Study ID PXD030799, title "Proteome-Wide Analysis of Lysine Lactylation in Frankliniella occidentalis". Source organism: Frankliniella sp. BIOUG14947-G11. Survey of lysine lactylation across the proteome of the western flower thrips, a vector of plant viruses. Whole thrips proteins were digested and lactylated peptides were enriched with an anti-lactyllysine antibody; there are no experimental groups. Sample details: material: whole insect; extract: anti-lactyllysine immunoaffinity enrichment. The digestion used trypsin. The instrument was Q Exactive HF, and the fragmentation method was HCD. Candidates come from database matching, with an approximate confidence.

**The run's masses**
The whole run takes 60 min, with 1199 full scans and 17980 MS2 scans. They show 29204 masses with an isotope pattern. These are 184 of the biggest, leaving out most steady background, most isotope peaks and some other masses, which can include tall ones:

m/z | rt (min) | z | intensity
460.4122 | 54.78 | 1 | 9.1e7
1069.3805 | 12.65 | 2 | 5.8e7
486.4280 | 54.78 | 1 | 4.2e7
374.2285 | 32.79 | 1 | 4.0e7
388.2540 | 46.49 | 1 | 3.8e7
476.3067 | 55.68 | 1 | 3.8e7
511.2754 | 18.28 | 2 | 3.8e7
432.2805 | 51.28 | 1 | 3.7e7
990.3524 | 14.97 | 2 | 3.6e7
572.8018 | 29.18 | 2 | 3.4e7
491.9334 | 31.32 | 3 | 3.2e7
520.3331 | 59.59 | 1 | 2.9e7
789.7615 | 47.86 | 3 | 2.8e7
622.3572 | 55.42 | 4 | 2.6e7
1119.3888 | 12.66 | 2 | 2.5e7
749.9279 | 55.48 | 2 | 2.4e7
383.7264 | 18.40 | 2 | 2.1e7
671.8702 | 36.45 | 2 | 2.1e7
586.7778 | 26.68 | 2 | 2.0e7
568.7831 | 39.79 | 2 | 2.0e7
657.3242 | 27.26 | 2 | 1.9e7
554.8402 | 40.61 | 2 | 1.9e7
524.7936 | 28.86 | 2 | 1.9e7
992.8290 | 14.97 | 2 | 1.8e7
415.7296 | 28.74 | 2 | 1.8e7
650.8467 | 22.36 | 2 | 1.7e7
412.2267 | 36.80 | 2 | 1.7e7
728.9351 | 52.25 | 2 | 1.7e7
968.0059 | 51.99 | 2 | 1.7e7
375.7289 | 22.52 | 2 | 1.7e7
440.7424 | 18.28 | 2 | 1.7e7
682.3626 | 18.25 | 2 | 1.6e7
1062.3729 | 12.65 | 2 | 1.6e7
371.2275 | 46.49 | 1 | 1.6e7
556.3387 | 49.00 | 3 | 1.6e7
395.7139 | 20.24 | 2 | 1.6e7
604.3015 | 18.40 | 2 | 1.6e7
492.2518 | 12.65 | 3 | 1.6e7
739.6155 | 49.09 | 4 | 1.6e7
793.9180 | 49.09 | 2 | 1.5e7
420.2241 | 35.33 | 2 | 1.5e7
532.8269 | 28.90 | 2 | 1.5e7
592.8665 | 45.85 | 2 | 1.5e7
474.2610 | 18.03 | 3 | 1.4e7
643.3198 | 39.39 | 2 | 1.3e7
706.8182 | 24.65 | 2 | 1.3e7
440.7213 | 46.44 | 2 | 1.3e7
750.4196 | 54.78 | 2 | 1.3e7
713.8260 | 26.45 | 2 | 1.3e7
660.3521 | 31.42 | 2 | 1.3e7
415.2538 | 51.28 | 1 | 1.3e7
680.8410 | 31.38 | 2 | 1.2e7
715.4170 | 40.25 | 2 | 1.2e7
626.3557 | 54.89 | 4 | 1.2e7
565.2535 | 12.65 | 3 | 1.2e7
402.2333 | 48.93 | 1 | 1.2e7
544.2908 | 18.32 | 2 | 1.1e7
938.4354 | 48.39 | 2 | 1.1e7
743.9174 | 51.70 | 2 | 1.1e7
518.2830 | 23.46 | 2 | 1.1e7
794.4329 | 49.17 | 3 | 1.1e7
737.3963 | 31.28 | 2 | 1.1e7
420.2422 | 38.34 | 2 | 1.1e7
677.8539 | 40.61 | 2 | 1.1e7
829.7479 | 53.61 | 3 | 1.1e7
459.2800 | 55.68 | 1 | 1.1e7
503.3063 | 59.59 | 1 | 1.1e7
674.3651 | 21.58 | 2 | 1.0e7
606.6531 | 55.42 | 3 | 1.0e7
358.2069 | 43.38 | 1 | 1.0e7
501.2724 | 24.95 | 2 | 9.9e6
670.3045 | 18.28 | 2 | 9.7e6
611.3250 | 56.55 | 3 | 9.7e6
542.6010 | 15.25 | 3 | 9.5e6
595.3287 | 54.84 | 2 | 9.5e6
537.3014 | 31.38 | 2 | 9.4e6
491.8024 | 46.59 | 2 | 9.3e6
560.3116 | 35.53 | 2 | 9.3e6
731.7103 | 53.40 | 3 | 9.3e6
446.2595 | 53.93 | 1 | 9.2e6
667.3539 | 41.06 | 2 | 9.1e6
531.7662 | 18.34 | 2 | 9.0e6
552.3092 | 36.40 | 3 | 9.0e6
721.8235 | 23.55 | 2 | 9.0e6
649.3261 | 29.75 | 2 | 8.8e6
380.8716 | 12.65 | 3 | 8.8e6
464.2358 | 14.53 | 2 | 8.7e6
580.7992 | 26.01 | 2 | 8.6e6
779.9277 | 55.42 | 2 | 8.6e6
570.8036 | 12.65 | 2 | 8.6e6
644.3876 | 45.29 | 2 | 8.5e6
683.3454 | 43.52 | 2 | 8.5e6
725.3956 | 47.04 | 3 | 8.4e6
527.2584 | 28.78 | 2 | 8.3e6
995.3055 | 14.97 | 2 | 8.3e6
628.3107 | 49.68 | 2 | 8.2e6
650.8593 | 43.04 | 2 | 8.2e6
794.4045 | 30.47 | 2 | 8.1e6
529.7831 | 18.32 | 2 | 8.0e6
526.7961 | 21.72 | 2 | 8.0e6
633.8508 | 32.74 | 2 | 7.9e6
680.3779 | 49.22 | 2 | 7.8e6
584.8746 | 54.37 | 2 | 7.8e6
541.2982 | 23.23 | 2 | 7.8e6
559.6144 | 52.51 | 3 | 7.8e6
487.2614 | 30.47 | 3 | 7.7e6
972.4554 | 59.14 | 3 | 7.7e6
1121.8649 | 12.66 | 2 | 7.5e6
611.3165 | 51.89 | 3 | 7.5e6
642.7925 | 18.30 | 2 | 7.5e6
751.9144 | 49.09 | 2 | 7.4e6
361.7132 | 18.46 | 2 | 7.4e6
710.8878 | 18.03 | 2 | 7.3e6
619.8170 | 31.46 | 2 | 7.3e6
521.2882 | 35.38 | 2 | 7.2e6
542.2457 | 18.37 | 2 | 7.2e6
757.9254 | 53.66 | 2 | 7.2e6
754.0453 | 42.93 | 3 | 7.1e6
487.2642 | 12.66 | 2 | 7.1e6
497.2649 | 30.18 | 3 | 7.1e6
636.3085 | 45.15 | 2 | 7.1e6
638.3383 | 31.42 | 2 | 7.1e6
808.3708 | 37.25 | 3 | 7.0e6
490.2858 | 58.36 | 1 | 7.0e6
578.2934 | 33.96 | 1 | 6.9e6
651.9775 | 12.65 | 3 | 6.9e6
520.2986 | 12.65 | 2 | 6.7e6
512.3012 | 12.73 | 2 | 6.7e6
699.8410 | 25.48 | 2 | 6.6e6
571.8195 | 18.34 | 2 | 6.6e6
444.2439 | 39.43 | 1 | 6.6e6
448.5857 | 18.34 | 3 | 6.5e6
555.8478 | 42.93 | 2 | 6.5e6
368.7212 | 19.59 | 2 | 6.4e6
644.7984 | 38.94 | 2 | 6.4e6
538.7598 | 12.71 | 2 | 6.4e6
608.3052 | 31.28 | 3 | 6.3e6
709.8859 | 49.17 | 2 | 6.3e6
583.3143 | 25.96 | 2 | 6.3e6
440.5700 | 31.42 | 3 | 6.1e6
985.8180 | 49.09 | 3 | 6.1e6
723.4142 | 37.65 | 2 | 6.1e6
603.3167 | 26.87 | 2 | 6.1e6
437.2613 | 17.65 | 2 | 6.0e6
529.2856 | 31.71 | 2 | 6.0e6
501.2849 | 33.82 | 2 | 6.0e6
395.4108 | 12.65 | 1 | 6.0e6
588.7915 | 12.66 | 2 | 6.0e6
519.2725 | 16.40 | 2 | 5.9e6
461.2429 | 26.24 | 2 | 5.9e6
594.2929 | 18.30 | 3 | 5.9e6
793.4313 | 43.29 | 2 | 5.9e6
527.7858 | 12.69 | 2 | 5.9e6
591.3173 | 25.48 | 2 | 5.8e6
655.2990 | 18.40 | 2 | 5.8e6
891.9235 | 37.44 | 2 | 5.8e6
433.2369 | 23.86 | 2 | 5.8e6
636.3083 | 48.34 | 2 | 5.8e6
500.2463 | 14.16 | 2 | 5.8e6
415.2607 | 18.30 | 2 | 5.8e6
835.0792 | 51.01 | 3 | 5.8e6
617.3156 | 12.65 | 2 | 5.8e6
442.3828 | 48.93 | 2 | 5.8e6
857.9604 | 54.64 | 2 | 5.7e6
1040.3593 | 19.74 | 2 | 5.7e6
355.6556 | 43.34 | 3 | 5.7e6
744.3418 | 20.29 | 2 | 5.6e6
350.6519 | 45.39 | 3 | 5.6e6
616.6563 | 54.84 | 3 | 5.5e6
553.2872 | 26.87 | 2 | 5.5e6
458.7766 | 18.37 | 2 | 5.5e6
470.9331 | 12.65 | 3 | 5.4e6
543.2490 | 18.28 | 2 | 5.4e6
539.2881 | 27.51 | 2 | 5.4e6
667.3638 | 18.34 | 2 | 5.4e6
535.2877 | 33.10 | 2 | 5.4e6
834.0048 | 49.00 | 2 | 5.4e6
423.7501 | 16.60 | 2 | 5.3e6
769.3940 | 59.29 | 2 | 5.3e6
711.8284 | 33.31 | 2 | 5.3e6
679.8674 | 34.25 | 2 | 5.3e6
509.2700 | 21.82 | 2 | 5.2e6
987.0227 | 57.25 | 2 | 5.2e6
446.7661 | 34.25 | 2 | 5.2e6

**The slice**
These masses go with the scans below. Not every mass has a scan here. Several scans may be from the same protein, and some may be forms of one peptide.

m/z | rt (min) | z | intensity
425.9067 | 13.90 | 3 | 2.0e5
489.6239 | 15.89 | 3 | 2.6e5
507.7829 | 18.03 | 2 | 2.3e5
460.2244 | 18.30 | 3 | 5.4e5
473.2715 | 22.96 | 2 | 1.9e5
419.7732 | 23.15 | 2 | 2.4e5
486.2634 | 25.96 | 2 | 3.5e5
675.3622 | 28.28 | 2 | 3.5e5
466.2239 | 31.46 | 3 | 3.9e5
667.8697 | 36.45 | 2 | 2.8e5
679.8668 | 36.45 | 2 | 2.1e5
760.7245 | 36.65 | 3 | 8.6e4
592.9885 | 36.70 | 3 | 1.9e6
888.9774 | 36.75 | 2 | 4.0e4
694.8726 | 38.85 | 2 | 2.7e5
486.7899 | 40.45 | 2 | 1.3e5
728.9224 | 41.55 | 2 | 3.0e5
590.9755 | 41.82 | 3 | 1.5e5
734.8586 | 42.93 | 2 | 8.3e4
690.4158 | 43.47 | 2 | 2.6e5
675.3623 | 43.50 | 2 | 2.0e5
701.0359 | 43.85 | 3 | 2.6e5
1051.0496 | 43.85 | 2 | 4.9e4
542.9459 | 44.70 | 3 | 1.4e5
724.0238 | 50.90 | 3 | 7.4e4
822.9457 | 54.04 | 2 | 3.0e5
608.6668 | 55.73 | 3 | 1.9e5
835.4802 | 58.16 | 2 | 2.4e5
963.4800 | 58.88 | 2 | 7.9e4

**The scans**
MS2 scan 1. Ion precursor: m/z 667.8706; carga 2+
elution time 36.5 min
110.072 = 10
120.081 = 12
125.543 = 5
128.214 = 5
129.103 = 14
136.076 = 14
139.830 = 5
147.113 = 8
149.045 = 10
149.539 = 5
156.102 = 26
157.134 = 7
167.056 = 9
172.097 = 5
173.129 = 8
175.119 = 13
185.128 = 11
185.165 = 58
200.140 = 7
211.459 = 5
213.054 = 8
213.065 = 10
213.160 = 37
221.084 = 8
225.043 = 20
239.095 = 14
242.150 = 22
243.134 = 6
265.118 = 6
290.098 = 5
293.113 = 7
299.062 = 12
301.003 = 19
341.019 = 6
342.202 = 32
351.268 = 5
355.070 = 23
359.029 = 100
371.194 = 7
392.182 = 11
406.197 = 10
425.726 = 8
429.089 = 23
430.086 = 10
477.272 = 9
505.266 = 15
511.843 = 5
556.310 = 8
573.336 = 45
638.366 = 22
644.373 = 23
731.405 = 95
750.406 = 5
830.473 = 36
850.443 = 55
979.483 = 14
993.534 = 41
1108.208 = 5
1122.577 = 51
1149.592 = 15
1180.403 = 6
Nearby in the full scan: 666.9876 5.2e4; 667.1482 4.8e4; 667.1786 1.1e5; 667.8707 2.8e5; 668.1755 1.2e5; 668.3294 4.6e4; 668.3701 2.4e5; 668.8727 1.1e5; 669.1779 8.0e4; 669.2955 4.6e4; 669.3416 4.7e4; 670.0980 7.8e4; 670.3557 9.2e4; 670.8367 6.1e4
First choice: VIEYVSAPTK(+72.02)R (very likely, 90%)
From: Translation initiation factor IF-2-like (LOC113217886, A0A6J1TJQ7, Frankliniella occidentalis)
Peak identities:
Imm-Y 136.076
y(1) 175.119
a(2) 185.165
b(2) 213.160
internal-IE 243.134
internal-EY-CO 265.118
internal-EY 293.113
b(3) 342.202
internal-EYV 392.182
internal-IEY 406.197
a(4) 477.272
b(4) 505.266
y(4)-NH3 556.310
y(4) 573.336
y(5) 644.373
y(6) 731.405
y(7) 830.473
y(8) 993.534
y(9) 1122.577

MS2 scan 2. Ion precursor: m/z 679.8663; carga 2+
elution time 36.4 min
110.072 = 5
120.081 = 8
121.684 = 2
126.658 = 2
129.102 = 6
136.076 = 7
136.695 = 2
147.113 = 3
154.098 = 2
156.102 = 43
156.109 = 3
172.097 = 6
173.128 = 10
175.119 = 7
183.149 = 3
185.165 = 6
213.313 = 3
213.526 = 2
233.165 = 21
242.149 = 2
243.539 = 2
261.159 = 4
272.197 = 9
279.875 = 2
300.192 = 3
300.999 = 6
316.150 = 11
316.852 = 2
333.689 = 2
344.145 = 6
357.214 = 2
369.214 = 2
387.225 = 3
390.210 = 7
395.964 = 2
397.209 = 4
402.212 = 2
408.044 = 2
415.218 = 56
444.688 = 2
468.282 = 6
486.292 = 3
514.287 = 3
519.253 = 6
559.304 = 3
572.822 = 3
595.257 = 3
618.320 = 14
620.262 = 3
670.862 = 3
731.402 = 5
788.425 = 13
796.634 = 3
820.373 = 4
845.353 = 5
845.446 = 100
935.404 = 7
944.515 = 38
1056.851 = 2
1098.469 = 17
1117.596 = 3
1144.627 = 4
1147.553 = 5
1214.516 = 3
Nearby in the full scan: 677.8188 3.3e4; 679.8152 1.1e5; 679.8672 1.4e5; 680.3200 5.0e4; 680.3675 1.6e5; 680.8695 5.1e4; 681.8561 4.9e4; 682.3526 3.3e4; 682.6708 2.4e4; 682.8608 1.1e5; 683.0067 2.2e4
First choice: VDK(+72.02)VGGIVETNR (very likely, 90%)
From: 26S proteasome non-ATPase regulatory subunit 6 (LOC113213656, A0A6J1T6L0, Frankliniella occidentalis)
Peak identities:
y(1) 175.119
internal-K(+72.02)V-CO 272.197
internal-K(+72.02)V 300.192
internal-DK(+72.02) 316.150
internal-K(+72.02)VG 357.214
a(3) 387.225
y(3) 390.210
b(3)-H2O 397.209
b(3) 415.218
a(4) 486.292
b(4) 514.287
y(4) 519.253
y(10)²⁺ 572.822
y(5) 618.320
prec-H2O²⁺ 670.862
y(6) 731.402
y(7) 788.425
y(8) 845.446
y(9) 944.515
y(10) 1144.627

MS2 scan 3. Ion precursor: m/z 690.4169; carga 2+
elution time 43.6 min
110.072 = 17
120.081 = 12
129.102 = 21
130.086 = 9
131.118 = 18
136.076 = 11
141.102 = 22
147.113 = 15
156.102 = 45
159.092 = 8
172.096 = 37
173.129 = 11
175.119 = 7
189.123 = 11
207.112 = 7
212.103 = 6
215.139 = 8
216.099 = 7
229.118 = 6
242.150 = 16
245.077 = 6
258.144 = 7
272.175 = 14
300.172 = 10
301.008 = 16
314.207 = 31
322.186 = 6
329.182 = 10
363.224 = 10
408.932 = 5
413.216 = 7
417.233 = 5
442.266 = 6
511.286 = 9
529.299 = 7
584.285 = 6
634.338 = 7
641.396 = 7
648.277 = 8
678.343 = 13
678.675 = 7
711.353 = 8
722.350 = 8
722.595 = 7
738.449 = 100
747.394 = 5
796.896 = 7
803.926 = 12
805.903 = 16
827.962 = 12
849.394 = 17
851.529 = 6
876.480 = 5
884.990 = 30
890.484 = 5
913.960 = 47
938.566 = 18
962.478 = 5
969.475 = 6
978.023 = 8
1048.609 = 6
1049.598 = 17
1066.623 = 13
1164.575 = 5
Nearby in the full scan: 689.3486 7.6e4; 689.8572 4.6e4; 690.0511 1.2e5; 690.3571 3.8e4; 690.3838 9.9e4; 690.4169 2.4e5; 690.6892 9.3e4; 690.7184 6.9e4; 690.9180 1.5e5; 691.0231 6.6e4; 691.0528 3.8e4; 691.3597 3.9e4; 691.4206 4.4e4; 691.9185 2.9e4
First choice: LK(+72.02)QSLPPGLQVK (very likely, 90%)
From: Large ribosomal subunit protein eL38 (LOC113206261, A0A6J1SHH0, Frankliniella occidentalis)
Peak identities:
y(1)-H2O 129.102
y(1)-NH3 130.086
y(1) 147.113
b(2) 314.207
internal-QSL 329.182
b(3) 442.266
b(4)-H2O 511.286
b(4) 529.299
y(6) 641.396
y(7) 738.449
y(8) 851.529
b(8)-NH3 876.480
y(9) 938.566
y(10)-H2O 1048.609
y(10)-NH3 1049.598
y(10) 1066.623

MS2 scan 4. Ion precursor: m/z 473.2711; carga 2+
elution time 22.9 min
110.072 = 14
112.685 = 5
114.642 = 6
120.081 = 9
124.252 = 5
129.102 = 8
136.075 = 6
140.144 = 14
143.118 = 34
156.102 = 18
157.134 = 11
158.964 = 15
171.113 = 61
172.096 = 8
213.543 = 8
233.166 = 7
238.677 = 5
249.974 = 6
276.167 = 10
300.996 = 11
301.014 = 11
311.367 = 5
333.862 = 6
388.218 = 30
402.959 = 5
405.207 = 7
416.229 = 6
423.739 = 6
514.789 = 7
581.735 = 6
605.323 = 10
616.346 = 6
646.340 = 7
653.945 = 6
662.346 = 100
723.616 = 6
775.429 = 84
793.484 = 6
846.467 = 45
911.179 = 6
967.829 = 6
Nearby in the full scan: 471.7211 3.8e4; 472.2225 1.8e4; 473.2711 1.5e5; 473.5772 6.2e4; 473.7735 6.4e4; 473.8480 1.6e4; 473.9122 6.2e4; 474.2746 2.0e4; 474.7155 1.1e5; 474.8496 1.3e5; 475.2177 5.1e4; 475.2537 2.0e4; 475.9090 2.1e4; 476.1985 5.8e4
First choice: VALGK(+72.02)ETR (very likely, 90%)
From: Venom allergen 3-like isoform X1 (LOC113216710, A0A9C6X6C5, Frankliniella occidentalis)
Peak identities:
a(2) 143.118
b(2) 171.113
y(2) 276.167
y(6)²⁺ 388.218
y(3) 405.207
y(7)²⁺ 423.739
y(4) 605.323
y(5) 662.346
y(6) 775.429
y(7) 846.467

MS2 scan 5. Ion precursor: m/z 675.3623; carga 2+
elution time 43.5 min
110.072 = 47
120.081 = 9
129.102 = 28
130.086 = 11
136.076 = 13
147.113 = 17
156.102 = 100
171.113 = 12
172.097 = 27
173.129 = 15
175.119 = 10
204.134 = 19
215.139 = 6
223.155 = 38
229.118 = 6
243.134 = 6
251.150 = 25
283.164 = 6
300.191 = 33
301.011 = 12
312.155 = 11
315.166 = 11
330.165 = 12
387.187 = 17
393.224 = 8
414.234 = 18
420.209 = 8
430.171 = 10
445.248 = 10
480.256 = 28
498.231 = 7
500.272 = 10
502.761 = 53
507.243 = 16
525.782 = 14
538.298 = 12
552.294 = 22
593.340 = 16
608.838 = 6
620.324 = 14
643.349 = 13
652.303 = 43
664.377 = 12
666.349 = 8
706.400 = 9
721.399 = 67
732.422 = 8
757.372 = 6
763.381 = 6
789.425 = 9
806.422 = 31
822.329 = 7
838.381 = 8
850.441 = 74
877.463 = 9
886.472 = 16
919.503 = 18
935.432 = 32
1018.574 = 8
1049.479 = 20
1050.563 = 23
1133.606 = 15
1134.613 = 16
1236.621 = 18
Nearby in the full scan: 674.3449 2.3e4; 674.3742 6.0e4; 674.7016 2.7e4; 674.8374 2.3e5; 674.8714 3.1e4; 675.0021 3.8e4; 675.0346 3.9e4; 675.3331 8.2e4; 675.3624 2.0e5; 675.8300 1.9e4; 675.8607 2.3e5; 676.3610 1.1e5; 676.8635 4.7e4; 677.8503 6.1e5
First choice: IGEK(+72.02)EGAISAFR (very likely, 90%)
From: 26S proteasome non-ATPase regulatory subunit 6 (LOC113213656, A0A6J1T6L0, Frankliniella occidentalis)
Peak identities:
Imm-F 120.081
b(2) 171.113
y(1) 175.119
internal-GEK(+72.02) 387.187
y(3) 393.224
y(4) 480.256
b(4) 500.272
y(9)²⁺ 525.782
y(5) 593.340
y(6) 664.377
prec-H2O²⁺ 666.349
y(7) 721.399
b(7) 757.372
y(8) 850.441
y(9) 1050.563
y(11) 1236.621

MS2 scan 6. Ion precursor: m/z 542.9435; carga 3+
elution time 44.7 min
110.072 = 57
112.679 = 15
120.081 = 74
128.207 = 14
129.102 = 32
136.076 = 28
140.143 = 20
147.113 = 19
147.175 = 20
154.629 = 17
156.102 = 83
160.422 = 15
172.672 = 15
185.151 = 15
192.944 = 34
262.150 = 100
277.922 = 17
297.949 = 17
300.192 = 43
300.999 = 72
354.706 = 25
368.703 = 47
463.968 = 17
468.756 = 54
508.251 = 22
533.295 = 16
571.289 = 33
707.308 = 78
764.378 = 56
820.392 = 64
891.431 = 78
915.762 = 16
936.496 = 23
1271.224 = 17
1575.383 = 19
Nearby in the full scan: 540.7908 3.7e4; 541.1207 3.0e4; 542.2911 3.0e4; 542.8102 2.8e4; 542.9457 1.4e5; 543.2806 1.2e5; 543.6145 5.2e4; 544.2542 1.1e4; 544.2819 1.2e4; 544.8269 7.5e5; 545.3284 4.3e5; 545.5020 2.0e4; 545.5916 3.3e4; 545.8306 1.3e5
First choice: VK(+72.02)ADLHALGSWDSR (likely, 75%)
From: Fatty acid synthase (LOC127751615, A0A9C6X906, Frankliniella occidentalis), if the peptide is right
Peak identities:
Imm-H 110.072
y(2) 262.150
b(2) 300.192
b(6)²⁺ 368.703
y(10)²⁺ 571.289
y(6) 707.308
y(13)²⁺ 764.378
y(7) 820.392
y(8) 891.431

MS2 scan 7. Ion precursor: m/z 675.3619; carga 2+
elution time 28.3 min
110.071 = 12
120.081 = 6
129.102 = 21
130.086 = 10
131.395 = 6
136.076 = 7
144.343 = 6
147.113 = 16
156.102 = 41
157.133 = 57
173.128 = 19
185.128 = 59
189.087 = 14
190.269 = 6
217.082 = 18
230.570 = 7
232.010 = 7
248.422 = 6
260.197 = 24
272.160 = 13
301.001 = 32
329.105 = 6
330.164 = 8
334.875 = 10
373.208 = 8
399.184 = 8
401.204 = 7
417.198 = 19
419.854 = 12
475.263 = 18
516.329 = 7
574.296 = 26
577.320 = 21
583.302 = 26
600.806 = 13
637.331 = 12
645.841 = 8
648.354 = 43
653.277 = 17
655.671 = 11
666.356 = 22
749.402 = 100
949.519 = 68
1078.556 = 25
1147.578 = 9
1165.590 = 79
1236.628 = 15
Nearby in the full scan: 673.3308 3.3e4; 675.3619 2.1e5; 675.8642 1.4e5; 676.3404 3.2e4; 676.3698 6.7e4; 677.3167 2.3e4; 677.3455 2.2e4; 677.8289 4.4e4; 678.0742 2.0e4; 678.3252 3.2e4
First choice: LASEK(+72.02)TATSELK (very likely, 90%)
From: Glycine--tRNA ligase (LOC113208071, A0A6J1SHL1, Frankliniella occidentalis)
Peak identities:
y(1)-H2O 129.102
y(1)-NH3 130.086
y(1) 147.113
a(2) 157.133
b(2) 185.128
internal-TS 189.087
internal-SE 217.082
y(2) 260.197
b(3) 272.160
internal-EK(+72.02) 330.164
a(4) 373.208
internal-SEK(+72.02)-H2O 399.184
b(4) 401.204
internal-SEK(+72.02) 417.198
y(8)²⁺ 475.263
y(10)-H2O²⁺ 574.296
y(5) 577.320
y(10)²⁺ 583.302
y(6) 648.354
prec-H2O²⁺ 666.356
y(7) 749.402
y(8) 949.519
y(9) 1078.556
y(10)-H2O 1147.578
y(10) 1165.590
y(11) 1236.628

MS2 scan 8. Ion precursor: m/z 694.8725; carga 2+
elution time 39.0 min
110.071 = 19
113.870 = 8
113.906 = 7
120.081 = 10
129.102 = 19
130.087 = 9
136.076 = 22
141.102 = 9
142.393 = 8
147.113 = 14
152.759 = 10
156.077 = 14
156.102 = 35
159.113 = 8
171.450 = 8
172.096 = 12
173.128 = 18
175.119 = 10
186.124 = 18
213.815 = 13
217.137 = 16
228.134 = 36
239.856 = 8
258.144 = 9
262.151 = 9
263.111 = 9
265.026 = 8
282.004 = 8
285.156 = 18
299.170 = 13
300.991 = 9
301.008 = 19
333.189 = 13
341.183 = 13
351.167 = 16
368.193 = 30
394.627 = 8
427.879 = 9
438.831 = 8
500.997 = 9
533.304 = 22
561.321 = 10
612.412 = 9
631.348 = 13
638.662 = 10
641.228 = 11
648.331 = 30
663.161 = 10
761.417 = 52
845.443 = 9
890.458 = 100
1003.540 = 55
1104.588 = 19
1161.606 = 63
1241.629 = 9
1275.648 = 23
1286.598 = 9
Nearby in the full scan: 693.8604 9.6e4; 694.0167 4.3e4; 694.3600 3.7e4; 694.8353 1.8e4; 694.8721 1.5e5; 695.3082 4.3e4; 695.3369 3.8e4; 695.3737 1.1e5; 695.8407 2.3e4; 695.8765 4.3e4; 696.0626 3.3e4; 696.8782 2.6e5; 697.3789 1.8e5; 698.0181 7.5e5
First choice: INGTIELDK(+72.02)ASR (very likely, 90%)
From: Fatty acid synthase (LOC127751615, A0A9C6X906, Frankliniella occidentalis)
Peak identities:
y(1) 175.119
b(2) 228.134
y(2) 262.151
b(3) 285.156
y(3) 333.189
b(4)-H2O 368.193
y(4) 533.304
y(5) 648.331
y(6) 761.417
y(7) 890.458
y(8) 1003.540
y(9) 1104.588
y(10) 1161.606
y(11) 1275.648

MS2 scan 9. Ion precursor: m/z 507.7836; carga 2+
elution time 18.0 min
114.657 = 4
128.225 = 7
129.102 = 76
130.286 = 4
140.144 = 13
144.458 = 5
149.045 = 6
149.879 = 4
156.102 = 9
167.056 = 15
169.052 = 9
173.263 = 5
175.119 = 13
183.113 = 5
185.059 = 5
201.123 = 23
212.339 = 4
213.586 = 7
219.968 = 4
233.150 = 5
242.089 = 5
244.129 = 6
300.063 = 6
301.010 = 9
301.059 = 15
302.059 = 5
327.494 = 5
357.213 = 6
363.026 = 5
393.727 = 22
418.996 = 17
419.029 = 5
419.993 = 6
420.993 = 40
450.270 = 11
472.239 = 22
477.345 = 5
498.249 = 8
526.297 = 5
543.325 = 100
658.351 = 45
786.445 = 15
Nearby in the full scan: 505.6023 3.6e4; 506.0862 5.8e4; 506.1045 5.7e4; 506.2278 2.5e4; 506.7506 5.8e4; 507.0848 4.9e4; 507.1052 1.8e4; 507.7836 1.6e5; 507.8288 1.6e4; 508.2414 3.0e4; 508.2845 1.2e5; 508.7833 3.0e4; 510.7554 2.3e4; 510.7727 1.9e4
First choice: DLKDPAK(+72.02)R (very likely, 90%)
From: Large ribosomal subunit protein eL27 (LOC113208446, A0A6J1SKE7, Frankliniella occidentalis)
Peak identities:
y(1) 175.119
a(2) 201.123
internal-KD 244.129
b(3) 357.213
y(6)²⁺ 393.727
y(7)²⁺ 450.270
b(4) 472.239
y(4)-NH3 526.297
y(4) 543.325
y(5) 658.351
y(6) 786.445

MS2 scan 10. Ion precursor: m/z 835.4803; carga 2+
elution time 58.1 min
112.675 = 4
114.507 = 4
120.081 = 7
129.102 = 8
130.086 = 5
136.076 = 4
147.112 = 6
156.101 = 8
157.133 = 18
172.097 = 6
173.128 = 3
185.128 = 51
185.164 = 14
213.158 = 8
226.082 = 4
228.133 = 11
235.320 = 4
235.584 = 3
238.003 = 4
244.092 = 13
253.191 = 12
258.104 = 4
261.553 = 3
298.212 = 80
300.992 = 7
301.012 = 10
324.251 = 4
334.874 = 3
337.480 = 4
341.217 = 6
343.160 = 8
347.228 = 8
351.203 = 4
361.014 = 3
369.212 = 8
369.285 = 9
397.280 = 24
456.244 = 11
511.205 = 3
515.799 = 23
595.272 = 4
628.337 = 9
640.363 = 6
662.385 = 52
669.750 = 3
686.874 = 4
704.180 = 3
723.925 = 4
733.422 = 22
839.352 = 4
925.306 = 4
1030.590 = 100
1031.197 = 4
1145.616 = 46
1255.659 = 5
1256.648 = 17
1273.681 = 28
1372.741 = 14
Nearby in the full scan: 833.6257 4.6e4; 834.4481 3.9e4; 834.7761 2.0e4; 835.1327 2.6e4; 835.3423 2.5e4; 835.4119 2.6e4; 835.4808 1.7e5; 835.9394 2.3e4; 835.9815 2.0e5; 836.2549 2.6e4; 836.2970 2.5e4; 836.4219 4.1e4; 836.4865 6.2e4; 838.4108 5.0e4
First choice: AILVQDPK(+72.02)APAFSLK (very likely, 90%)
From: Fatty acid synthase (LOC127751615, A0A9C6X906, Frankliniella occidentalis)
Peak identities:
Imm-F 120.081
y(1)-H2O 129.102
y(1)-NH3 130.086
y(1) 147.112
a(2) 157.133
b(2) 185.128
internal-LV-CO 185.164
internal-LV 213.158
internal-VQ 228.133
internal-QD 244.092
b(3) 298.212
internal-LVQ 341.217
internal-VQD 343.160
y(3) 347.228
internal-PK(+72.02)A 369.212
a(4) 369.285
b(4) 397.280
internal-LVQD 456.244
y(9)²⁺ 515.799
y(11)-H2O²⁺ 628.337
b(6) 640.363
y(6) 662.385
y(12)²⁺ 686.874
y(7) 733.422
y(9) 1030.590
y(10) 1145.616
y(11)-H2O 1255.659
y(11)-NH3 1256.648
y(11) 1273.681
y(12) 1372.741

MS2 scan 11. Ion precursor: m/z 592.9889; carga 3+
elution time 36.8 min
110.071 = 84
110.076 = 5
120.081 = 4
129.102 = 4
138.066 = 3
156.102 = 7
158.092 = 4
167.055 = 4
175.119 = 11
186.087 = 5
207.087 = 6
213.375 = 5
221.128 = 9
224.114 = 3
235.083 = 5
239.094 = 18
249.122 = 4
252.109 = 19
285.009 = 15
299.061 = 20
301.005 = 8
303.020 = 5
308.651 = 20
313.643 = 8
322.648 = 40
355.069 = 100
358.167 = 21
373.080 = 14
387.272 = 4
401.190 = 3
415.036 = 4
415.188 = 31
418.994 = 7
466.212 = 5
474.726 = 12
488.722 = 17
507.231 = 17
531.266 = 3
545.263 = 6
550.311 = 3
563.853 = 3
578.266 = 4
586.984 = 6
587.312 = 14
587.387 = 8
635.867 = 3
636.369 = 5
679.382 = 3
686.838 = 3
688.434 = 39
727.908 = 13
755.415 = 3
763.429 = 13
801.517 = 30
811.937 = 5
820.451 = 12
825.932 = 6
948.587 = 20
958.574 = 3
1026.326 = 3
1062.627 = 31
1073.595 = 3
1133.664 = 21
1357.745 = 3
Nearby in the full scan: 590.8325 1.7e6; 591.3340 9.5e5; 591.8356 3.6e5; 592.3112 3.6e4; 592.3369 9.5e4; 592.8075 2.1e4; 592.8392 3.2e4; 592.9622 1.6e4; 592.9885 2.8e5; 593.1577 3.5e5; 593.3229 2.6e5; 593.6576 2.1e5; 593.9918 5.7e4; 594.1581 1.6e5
First choice: HNAPSHANFITK(+72.02)LVR (very likely, 90%)
From: Probable aminopeptidase NPEPL1 (LOC113208749, A0A6J1SL79, Frankliniella occidentalis)
Peak identities:
Imm-H 110.071
Imm-F 120.081
y(1)-NH3 158.092
y(1) 175.119
internal-NA 186.087
a(2) 224.114
b(2)-NH3 235.083
b(2) 252.109
b(6)-H2O²⁺ 313.643
b(6)²⁺ 322.648
b(7)²⁺ 358.167
y(3) 387.272
b(8)²⁺ 415.188
b(9)²⁺ 488.722
b(5) 507.231
b(10)²⁺ 545.263
prec-H2O³⁺ 586.984
prec-NH3³⁺ 587.312
y(4) 587.387
y(10)²⁺ 635.867
y(10)²⁺ 13C 636.369
y(11)²⁺ 679.382
b(12)-H2O²⁺ 686.838
y(5) 688.434
y(12)²⁺ 727.908
y(13)²⁺ 763.429
y(6) 801.517
y(14)-NH3²⁺ 811.937
y(14)²⁺ 820.451
y(7) 948.587
y(8) 1062.627
y(9) 1133.664

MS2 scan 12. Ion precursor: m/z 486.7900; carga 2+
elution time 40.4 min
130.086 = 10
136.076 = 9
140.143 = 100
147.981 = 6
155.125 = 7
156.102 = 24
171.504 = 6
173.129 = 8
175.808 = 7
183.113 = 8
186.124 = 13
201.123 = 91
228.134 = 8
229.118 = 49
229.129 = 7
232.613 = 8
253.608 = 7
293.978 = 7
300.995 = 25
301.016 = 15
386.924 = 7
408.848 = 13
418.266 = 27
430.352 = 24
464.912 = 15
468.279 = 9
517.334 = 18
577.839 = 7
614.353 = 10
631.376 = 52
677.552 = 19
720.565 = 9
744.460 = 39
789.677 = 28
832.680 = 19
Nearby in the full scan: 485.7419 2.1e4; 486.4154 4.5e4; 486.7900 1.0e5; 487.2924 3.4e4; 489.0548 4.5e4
First choice: DLINVAK(+72.02)K (likely, 75%); alternatively DLINVAKK(+72.02) (long shot, 15%)
From: rRNA 2'-O-methyltransferase fibrillarin (LOC113210688, A0A6J1T1J0, Frankliniella occidentalis)
Peak identities, assuming the first:
y(1)-NH3 130.086
a(2) 201.123
internal-IN 228.134
b(2) 229.118
y(3) 418.266
y(4) 517.334
y(5)-NH3 614.353
y(5) 631.376
y(6) 744.460

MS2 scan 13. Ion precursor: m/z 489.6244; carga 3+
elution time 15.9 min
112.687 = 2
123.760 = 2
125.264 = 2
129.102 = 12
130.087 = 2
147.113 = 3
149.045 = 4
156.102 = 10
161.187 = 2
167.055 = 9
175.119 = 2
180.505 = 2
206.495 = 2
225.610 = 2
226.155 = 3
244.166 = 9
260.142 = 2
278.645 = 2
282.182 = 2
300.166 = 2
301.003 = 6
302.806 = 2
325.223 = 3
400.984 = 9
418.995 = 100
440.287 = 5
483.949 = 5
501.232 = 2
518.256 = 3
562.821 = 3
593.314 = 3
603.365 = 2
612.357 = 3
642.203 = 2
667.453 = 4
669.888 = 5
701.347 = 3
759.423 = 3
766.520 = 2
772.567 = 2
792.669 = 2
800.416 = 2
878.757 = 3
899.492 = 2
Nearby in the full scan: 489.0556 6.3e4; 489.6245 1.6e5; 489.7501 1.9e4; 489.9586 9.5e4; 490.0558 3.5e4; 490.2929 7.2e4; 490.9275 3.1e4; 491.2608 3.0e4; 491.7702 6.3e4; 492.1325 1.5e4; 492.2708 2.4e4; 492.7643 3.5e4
First choice: KDEGAK(+72.02)VVKPVPK (very likely, 90%)
From: Fatty acid synthase (LOC127751615, A0A9C6X906, Frankliniella occidentalis)
Peak identities:
y(1)-H2O 129.102
y(1)-NH3 130.087
y(1) 147.113
y(2)-H2O 226.155
y(2) 244.166
y(3)-H2O 325.223
y(4) 440.287
prec-NH3³⁺ 483.949
b(5) 501.232
b(10)²⁺ 562.821
y(11)-H2O²⁺ 603.365
b(11)²⁺ 612.357
y(6) 667.453
y(12)²⁺ 669.888
b(6) 701.347
y(7) 766.520
b(7) 800.416
b(8) 899.492

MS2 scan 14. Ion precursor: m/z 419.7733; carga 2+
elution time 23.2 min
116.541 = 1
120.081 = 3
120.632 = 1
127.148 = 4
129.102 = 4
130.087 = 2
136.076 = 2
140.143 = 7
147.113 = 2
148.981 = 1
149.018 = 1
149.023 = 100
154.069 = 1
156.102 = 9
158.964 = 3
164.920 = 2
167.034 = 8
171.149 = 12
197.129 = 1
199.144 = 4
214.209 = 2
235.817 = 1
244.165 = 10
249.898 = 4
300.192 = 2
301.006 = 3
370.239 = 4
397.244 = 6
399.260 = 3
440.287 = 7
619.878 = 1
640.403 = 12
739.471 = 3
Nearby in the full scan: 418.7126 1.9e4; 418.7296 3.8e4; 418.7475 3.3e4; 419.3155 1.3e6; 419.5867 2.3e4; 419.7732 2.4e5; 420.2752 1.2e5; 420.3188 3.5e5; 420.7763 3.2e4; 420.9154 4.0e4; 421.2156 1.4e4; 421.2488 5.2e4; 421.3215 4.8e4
Compared with scan 13, the neutral mass is about 628.32 Da lighter. Recurring here: that scan's y(1), y(2) and y(4).
First choice: VVK(+72.02)PVPK (very likely, 90%)
From: Fatty acid synthase (LOC127751615, A0A9C6X906, Frankliniella occidentalis)
Peak identities:
y(1)-H2O 129.102
y(1)-NH3 130.087
y(1) 147.113
a(2) 171.149
b(2) 199.144
y(2) 244.165
y(6)²⁺ 370.239
internal-VK(+72.02)P 397.244
b(3) 399.260
y(4) 440.287
y(5) 640.403
y(6) 739.471

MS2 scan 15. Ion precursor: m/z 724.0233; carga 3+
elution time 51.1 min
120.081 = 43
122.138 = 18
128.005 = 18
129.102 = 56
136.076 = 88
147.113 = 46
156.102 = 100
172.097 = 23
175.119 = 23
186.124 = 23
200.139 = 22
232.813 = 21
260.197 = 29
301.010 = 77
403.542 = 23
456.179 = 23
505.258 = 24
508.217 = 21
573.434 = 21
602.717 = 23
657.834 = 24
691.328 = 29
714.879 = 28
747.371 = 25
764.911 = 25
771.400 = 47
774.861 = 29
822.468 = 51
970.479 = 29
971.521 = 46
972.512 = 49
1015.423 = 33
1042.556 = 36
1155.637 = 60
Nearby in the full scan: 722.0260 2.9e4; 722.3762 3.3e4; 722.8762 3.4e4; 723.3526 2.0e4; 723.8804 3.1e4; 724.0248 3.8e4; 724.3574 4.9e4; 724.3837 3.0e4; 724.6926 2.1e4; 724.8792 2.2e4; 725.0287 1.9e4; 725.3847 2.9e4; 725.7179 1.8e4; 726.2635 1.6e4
First choice: NASHFNSEQLAK(+72.02)AATAFYK (toss-up, 40%)
From: Fatty acid synthase (LOC127751615, A0A9C6X906, Frankliniella occidentalis), if the peptide is right
Peak identities:
Imm-F 120.081
y(1)-H2O 129.102
Imm-Y 136.076
y(1) 147.113
b(9)²⁺ 508.217
b(12)-H2O²⁺ 691.328
y(7) 771.400
y(8) 971.521
b(9) 1015.423
y(9) 1042.556
y(10) 1155.637

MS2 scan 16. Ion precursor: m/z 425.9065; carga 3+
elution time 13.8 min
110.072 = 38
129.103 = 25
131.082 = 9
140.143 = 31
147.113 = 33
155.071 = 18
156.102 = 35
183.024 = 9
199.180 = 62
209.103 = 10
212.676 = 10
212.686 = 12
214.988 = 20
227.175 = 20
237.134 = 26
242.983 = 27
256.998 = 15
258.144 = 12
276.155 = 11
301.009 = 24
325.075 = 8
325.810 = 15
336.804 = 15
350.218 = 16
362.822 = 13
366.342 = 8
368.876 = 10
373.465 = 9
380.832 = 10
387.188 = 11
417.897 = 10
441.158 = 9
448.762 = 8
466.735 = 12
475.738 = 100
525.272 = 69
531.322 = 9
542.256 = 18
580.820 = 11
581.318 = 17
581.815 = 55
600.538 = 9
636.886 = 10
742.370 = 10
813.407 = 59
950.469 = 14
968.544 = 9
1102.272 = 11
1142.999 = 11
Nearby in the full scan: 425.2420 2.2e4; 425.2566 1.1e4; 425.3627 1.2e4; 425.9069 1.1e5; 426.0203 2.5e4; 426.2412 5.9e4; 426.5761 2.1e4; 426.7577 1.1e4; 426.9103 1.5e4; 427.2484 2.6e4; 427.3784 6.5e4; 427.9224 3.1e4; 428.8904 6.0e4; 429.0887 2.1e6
First choice: LLVHAK(+72.02)HEEK (very likely, 90%)
From: Alpha-crystallin B chain isoform X2 (LOC113212998, A0A6J1T270, Frankliniella occidentalis)
Peak identities:
Imm-H 110.072
y(1)-H2O 129.103
y(1) 147.113
a(2) 199.180
internal-HA 209.103
b(2) 227.175
internal-VH 237.134
y(2)-H2O 258.144
y(2) 276.155
internal-LVH 350.218
y(3)-H2O 387.188
y(7)-H2O²⁺ 466.735
y(7)²⁺ 475.738
y(8)²⁺ 525.272
y(4) 542.256
y(9)²⁺ 581.815
y(5) 742.370
y(6) 813.407
y(7) 950.469

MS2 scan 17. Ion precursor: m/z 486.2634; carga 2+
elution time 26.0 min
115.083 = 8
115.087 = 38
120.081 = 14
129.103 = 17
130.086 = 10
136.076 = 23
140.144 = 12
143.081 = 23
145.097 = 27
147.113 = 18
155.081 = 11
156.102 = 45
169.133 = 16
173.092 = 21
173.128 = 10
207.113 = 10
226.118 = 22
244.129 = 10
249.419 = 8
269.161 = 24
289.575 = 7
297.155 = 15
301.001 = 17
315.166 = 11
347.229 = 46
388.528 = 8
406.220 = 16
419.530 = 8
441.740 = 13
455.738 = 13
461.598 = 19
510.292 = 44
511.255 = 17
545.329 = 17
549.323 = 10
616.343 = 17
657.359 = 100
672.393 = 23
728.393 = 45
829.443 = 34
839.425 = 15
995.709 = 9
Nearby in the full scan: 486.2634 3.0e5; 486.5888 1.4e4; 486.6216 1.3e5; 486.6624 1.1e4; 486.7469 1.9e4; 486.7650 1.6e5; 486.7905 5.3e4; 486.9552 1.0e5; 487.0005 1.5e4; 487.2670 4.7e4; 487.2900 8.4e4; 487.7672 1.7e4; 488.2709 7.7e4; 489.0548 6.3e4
First choice: AATAFYK(+72.02)K (very likely, 90%)
From: Fatty acid synthase (LOC127751615, A0A9C6X906, Frankliniella occidentalis)
Peak identities:
a(2) 115.087
Imm-F 120.081
y(1)-H2O 129.103
y(1)-NH3 130.086
Imm-Y 136.076
b(2) 143.081
internal-AT-CO 145.097
y(1) 147.113
internal-AT-H2O 155.081
internal-AT 173.092
b(3)-H2O 226.118
b(3) 244.129
b(4)-H2O 297.155
b(4) 315.166
y(2) 347.229
y(6)-H2O²⁺ 406.220
y(7)-H2O²⁺ 441.740
y(3) 510.292
internal-FYK(+72.02) 511.255
y(4) 657.359
y(5) 728.393
y(6) 829.443

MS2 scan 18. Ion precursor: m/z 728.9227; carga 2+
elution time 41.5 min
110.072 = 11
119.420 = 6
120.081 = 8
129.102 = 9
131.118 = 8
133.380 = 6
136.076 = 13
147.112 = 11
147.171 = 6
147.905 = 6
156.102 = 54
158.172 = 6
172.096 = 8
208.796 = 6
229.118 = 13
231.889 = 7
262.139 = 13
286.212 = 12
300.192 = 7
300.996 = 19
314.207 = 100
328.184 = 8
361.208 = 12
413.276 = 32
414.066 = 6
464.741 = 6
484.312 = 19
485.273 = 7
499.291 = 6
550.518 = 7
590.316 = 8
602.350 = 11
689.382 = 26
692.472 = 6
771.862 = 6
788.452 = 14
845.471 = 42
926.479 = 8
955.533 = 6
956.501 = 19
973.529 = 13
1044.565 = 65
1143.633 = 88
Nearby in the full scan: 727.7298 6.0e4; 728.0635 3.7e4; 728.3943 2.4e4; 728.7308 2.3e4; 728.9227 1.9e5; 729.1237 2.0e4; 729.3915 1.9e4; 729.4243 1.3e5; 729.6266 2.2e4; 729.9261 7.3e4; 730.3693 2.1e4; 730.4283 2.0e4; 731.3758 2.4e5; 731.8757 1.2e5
First choice: LK(+72.02)VAQGVSGAIVDK (very likely, 90%)
From: Inosine-5'-monophosphate dehydrogenase (LOC113214682, A0A6J1TGG2, Frankliniella occidentalis)
Peak identities:
y(1)-H2O 129.102
y(1) 147.112
y(2) 262.139
a(2) 286.212
internal-K(+72.02)V 300.192
b(2) 314.207
internal-IVD 328.184
y(3) 361.208
b(3) 413.276
b(4) 484.312
y(6) 602.350
y(7) 689.382
y(8) 788.452
y(9) 845.471
y(10)-NH3 956.501
y(10) 973.529
y(11) 1044.565
y(12) 1143.633

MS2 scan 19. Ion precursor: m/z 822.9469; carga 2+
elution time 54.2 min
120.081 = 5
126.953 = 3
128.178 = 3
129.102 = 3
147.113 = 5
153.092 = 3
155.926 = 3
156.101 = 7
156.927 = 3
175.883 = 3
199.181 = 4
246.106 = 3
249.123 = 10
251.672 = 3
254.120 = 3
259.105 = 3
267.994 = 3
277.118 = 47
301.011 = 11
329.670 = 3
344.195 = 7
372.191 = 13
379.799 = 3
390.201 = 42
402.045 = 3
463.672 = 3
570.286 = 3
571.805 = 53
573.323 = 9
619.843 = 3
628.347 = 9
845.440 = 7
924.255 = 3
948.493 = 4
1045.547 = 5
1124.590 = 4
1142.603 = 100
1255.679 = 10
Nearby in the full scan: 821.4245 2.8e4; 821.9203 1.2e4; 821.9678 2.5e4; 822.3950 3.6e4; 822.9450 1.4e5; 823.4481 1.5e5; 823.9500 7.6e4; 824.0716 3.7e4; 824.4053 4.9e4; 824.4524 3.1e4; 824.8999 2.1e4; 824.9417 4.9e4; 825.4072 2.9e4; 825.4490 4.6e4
First choice: EFLLPK(+72.02)GTNPESIK (very likely, 90%)
From: Alpha-crystallin B chain isoform X2 (LOC113212998, A0A6J1T270, Frankliniella occidentalis)
Peak identities:
Imm-F 120.081
y(1)-H2O 129.102
y(1) 147.113
a(2) 249.123
b(2)-H2O 259.105
b(2) 277.118
b(3)-H2O 372.191
b(3) 390.201
internal-PK(+72.02)GTN 570.286
y(10)²⁺ 571.805
y(5) 573.323
y(11)²⁺ 628.347
y(8) 845.440
y(9) 1045.547
y(10)-H2O 1124.590
y(10) 1142.603
y(11) 1255.679

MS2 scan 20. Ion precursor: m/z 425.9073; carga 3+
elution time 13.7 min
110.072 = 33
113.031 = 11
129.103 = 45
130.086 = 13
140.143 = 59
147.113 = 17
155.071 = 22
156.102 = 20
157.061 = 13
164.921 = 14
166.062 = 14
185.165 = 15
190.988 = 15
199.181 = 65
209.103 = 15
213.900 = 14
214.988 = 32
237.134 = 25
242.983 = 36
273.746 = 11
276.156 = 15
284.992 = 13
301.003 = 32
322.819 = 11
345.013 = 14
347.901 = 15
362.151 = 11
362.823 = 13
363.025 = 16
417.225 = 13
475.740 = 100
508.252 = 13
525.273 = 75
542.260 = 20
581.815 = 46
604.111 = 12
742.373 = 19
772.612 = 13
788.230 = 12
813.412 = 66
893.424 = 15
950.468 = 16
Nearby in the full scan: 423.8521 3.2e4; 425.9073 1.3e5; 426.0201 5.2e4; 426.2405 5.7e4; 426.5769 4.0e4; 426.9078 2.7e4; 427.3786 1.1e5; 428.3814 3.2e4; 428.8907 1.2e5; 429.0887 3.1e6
Same precursor as scan 16 and at about the same time. The peaks in common include scan 16's y(2), y(4), y(5), y(6), y(7), y(7)²⁺, y(8)²⁺ and y(9)²⁺.
First choice: LLVHAK(+72.02)HEEK (very likely, 90%)
From: Alpha-crystallin B chain isoform X2 (LOC113212998, A0A6J1T270, Frankliniella occidentalis)
Peak identities:
Imm-H 110.072
y(1)-H2O 129.103
y(1)-NH3 130.086
y(1) 147.113
a(2) 199.181
internal-HA 209.103
internal-VH 237.134
y(2) 276.156
y(7)²⁺ 475.740
y(8)²⁺ 525.273
y(4) 542.260
y(9)²⁺ 581.815
y(5) 742.373
y(6) 813.412
y(7) 950.468

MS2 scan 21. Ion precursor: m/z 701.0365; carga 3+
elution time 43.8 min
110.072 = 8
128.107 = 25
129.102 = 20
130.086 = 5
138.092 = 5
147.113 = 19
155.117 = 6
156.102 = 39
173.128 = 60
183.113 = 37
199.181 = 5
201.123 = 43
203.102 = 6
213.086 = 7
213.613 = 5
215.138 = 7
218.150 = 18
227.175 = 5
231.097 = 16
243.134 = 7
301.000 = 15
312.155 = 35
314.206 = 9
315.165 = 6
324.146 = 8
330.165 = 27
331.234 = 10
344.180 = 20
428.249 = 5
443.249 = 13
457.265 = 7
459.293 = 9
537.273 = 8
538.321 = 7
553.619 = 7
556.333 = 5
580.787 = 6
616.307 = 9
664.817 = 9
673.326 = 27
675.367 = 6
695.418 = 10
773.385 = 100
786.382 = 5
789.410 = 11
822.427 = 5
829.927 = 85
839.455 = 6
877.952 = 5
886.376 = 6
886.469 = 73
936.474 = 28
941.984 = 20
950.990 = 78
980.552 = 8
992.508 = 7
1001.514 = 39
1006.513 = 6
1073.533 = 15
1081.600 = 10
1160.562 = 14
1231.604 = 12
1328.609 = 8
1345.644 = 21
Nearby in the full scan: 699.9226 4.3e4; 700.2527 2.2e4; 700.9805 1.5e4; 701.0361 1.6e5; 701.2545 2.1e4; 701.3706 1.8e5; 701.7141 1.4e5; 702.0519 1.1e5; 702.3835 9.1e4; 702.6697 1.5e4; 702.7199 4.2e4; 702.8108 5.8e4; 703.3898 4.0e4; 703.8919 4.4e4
First choice: VTELLK(+72.02)NASHFNSEQLAK (very likely, 90%)
From: Fatty acid synthase (LOC127751615, A0A9C6X906, Frankliniella occidentalis)
Peak identities:
Imm-H 110.072
y(1)-H2O 129.102
y(1)-NH3 130.086
y(1) 147.113
a(2) 173.128
b(2)-H2O 183.113
internal-LL-CO 199.181
b(2) 201.123
internal-TE-CO 203.102
internal-TE-H2O 213.086
internal-EL-CO 215.138
y(2) 218.150
internal-LL 227.175
internal-TE 231.097
internal-EL 243.134
b(3)-H2O 312.155
y(3)-NH3 314.206
internal-K(+72.02)N 315.165
b(3) 330.165
y(3) 331.234
internal-TEL 344.180
internal-LK(+72.02)N 428.249
b(4) 443.249
internal-TELL 457.265
y(4) 459.293
y(9)²⁺ 537.273
b(5)-H2O 538.321
b(5) 556.333
y(10)²⁺ 580.787
y(11)²⁺ 616.307
y(12)-NH3²⁺ 664.817
y(12)²⁺ 673.326
y(6) 675.367
y(13)²⁺ 773.385
y(7) 789.410
y(14)²⁺ 829.927
y(15)-NH3²⁺ 877.952
y(15)²⁺ 886.469
y(8) 936.474
y(16)-H2O²⁺ 941.984
y(16)²⁺ 950.990
y(17)-H2O²⁺ 992.508
y(17)²⁺ 1001.514
y(9) 1073.533
y(10) 1160.562
y(11) 1231.604
y(12)-NH3 1328.609
y(12) 1345.644

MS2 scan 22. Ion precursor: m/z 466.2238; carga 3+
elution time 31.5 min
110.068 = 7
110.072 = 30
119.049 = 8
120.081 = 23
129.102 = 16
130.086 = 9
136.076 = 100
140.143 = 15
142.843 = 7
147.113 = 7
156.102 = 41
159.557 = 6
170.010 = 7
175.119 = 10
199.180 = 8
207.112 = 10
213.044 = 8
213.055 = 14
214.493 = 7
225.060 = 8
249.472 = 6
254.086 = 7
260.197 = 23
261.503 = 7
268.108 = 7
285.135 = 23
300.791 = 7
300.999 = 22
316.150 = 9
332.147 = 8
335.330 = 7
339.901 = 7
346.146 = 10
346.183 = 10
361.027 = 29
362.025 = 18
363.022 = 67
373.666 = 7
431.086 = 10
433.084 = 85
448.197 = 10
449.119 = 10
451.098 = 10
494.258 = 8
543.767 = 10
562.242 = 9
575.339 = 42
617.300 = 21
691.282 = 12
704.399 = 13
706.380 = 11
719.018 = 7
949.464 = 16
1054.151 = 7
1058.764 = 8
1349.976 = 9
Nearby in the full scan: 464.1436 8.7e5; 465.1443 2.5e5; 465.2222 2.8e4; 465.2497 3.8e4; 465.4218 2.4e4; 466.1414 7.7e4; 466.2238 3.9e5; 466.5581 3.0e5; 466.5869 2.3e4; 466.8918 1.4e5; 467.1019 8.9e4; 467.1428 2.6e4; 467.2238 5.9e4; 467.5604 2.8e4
First choice: YFHNEMDK(+72.02)LK (very likely, 90%)
From: Inosine-5'-monophosphate dehydrogenase (LOC113214682, A0A6J1TGG2, Frankliniella occidentalis)
Peak identities:
Imm-H 110.072
Imm-F 120.081
y(1)-H2O 129.102
y(1)-NH3 130.086
Imm-Y 136.076
y(1) 147.113
y(2) 260.197
b(5)²⁺ 346.146
b(3) 448.197
y(8)²⁺ 543.767
b(4) 562.242
y(4) 575.339
y(9)²⁺ 617.300
b(5) 691.282
y(5) 706.380
y(7) 949.464

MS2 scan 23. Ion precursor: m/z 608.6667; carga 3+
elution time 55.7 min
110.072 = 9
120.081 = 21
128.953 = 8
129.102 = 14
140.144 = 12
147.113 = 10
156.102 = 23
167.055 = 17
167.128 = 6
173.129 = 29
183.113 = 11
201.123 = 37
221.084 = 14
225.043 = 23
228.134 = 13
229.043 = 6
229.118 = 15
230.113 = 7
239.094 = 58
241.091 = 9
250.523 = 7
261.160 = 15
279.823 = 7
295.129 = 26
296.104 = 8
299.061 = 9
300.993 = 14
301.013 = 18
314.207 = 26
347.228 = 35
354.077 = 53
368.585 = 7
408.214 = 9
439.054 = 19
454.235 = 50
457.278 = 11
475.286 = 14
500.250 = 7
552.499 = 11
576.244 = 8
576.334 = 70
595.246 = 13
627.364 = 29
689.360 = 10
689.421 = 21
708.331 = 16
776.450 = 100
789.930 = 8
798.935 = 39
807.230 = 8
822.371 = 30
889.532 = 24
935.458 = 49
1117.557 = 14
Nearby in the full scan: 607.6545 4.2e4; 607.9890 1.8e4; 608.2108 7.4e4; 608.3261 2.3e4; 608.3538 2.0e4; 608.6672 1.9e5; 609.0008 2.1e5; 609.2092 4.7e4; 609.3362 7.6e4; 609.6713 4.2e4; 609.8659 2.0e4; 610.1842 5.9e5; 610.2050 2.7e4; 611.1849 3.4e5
First choice: GGLDEVHNILSITQK(+72.02)K (very likely, 90%)
From: Uncharacterized protein LOC113206881 (LOC113206881, A0A6J1SD26, Frankliniella occidentalis)
Peak identities:
Imm-H 110.072
y(1)-H2O 129.102
y(1) 147.113
internal-LS-CO 173.129
internal-LS-H2O 183.113
internal-LS 201.123
b(3) 228.134
internal-LD 229.118
internal-TQ 230.113
internal-ILS 314.207
y(2) 347.228
y(3)-H2O 457.278
y(3) 475.286
y(4) 576.334
y(10)²⁺ 627.364
y(5) 689.421
b(7) 708.331
y(6) 776.450
y(13)-H2O²⁺ 789.930
y(13)²⁺ 798.935
b(8) 822.371
y(7) 889.532
b(9) 935.458
b(11)-H2O 1117.557

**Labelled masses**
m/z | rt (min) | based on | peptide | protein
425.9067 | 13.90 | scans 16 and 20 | LLVHAK(+72.02)HEEK | Alpha-crystallin B chain isoform X2 (A0A6J1T270)
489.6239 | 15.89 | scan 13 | KDEGAK(+72.02)VVKPVPK | Fatty acid synthase (A0A9C6X906)
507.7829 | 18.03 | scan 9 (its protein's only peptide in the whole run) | DLKDPAK(+72.02)R | Large ribosomal subunit protein eL27 (A0A6J1SKE7) (rests on one peptide)
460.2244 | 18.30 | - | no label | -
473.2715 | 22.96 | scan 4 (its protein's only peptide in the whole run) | VALGK(+72.02)ETR | Venom allergen 3-like isoform X1 (A0A9C6X6C5) (rests on one peptide)
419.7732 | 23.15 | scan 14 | VVK(+72.02)PVPK | Fatty acid synthase (A0A9C6X906)
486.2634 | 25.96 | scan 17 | AATAFYK(+72.02)K | Fatty acid synthase (A0A9C6X906)
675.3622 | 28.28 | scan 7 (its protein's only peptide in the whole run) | LASEK(+72.02)TATSELK | Glycine--tRNA ligase (A0A6J1SHL1) (rests on one peptide)
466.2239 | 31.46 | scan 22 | YFHNEMDK(+72.02)LK | Inosine-5'-monophosphate dehydrogenase (A0A6J1TGG2)
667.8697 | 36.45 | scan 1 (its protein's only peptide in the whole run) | VIEYVSAPTK(+72.02)R | Translation initiation factor IF-2-like (A0A6J1TJQ7) (rests on one peptide)
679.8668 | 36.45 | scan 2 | VDK(+72.02)VGGIVETNR | 26S proteasome non-ATPase regulatory subunit 6 (A0A6J1T6L0)
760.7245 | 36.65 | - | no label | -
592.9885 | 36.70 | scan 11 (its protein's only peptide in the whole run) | HNAPSHANFITK(+72.02)LVR | Probable aminopeptidase NPEPL1 (A0A6J1SL79) (rests on one peptide)
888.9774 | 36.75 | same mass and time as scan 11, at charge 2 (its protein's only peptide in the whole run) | HNAPSHANFITK(+72.02)LVR | Probable aminopeptidase NPEPL1 (A0A6J1SL79) (rests on one peptide)
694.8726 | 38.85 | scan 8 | INGTIELDK(+72.02)ASR | Fatty acid synthase (A0A9C6X906)
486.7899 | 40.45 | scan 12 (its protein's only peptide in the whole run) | DLINVAK(+72.02)K (site uncertain) | rRNA 2'-O-methyltransferase fibrillarin (A0A6J1T1J0) (rests on one peptide)
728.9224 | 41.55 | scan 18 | LK(+72.02)VAQGVSGAIVDK | Inosine-5'-monophosphate dehydrogenase (A0A6J1TGG2)
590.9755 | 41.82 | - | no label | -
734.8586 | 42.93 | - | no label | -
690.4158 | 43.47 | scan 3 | LK(+72.02)QSLPPGLQVK | Large ribosomal subunit protein eL38 (A0A6J1SHH0)
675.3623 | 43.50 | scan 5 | IGEK(+72.02)EGAISAFR | 26S proteasome non-ATPase regulatory subunit 6 (A0A6J1T6L0)
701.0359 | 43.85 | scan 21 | VTELLK(+72.02)NASHFNSEQLAK | Fatty acid synthase (A0A9C6X906)
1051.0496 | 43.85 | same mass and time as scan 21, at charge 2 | VTELLK(+72.02)NASHFNSEQLAK | Fatty acid synthase (A0A9C6X906)
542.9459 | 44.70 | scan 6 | VK(+72.02)ADLHALGSWDSR (uncertain) | Fatty acid synthase (A0A9C6X906), if the peptide is right
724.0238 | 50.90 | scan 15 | NASHFNSEQLAK(+72.02)AATAFYK (only a guess) | Fatty acid synthase (A0A9C6X906), if the peptide is right
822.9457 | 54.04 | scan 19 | EFLLPK(+72.02)GTNPESIK | Alpha-crystallin B chain isoform X2 (A0A6J1T270)
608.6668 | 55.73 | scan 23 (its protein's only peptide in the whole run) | GGLDEVHNILSITQK(+72.02)K | Uncharacterized protein LOC113206881 (A0A6J1SD26) (rests on one peptide)
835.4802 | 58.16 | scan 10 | AILVQDPK(+72.02)APAFSLK | Fatty acid synthase (A0A9C6X906)
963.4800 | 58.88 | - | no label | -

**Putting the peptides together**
- Scans 2 and 5: 2 peptides of 26S proteasome non-ATPase regulatory subunit 6 (LOC113213656, A0A6J1T6L0, Frankliniella occidentalis). These scans cover residues 114-125 and 347-358 of its 392 residues.
- Scans 8, 10, 13, 14, 17 and 21: 6 peptides of Fatty acid synthase (LOC127751615, A0A9C6X906, Frankliniella occidentalis). These scans cover residues 1374-1388, 1761-1773, 1898-1909 and 2295-2320 of its 2389 residues. Scans 6 and 15 may belong here too.
- Scans 16, 19 and 20: 2 peptides of Alpha-crystallin B chain isoform X2 (LOC113212998, A0A6J1T270, Frankliniella occidentalis). These scans cover residues 178-187 and 200-213 of its 244 residues.
- Scans 18 and 22: 2 peptides of Inosine-5'-monophosphate dehydrogenase (LOC113214682, A0A6J1TGG2, Frankliniella occidentalis). These scans cover residues 434-455 of its 519 residues.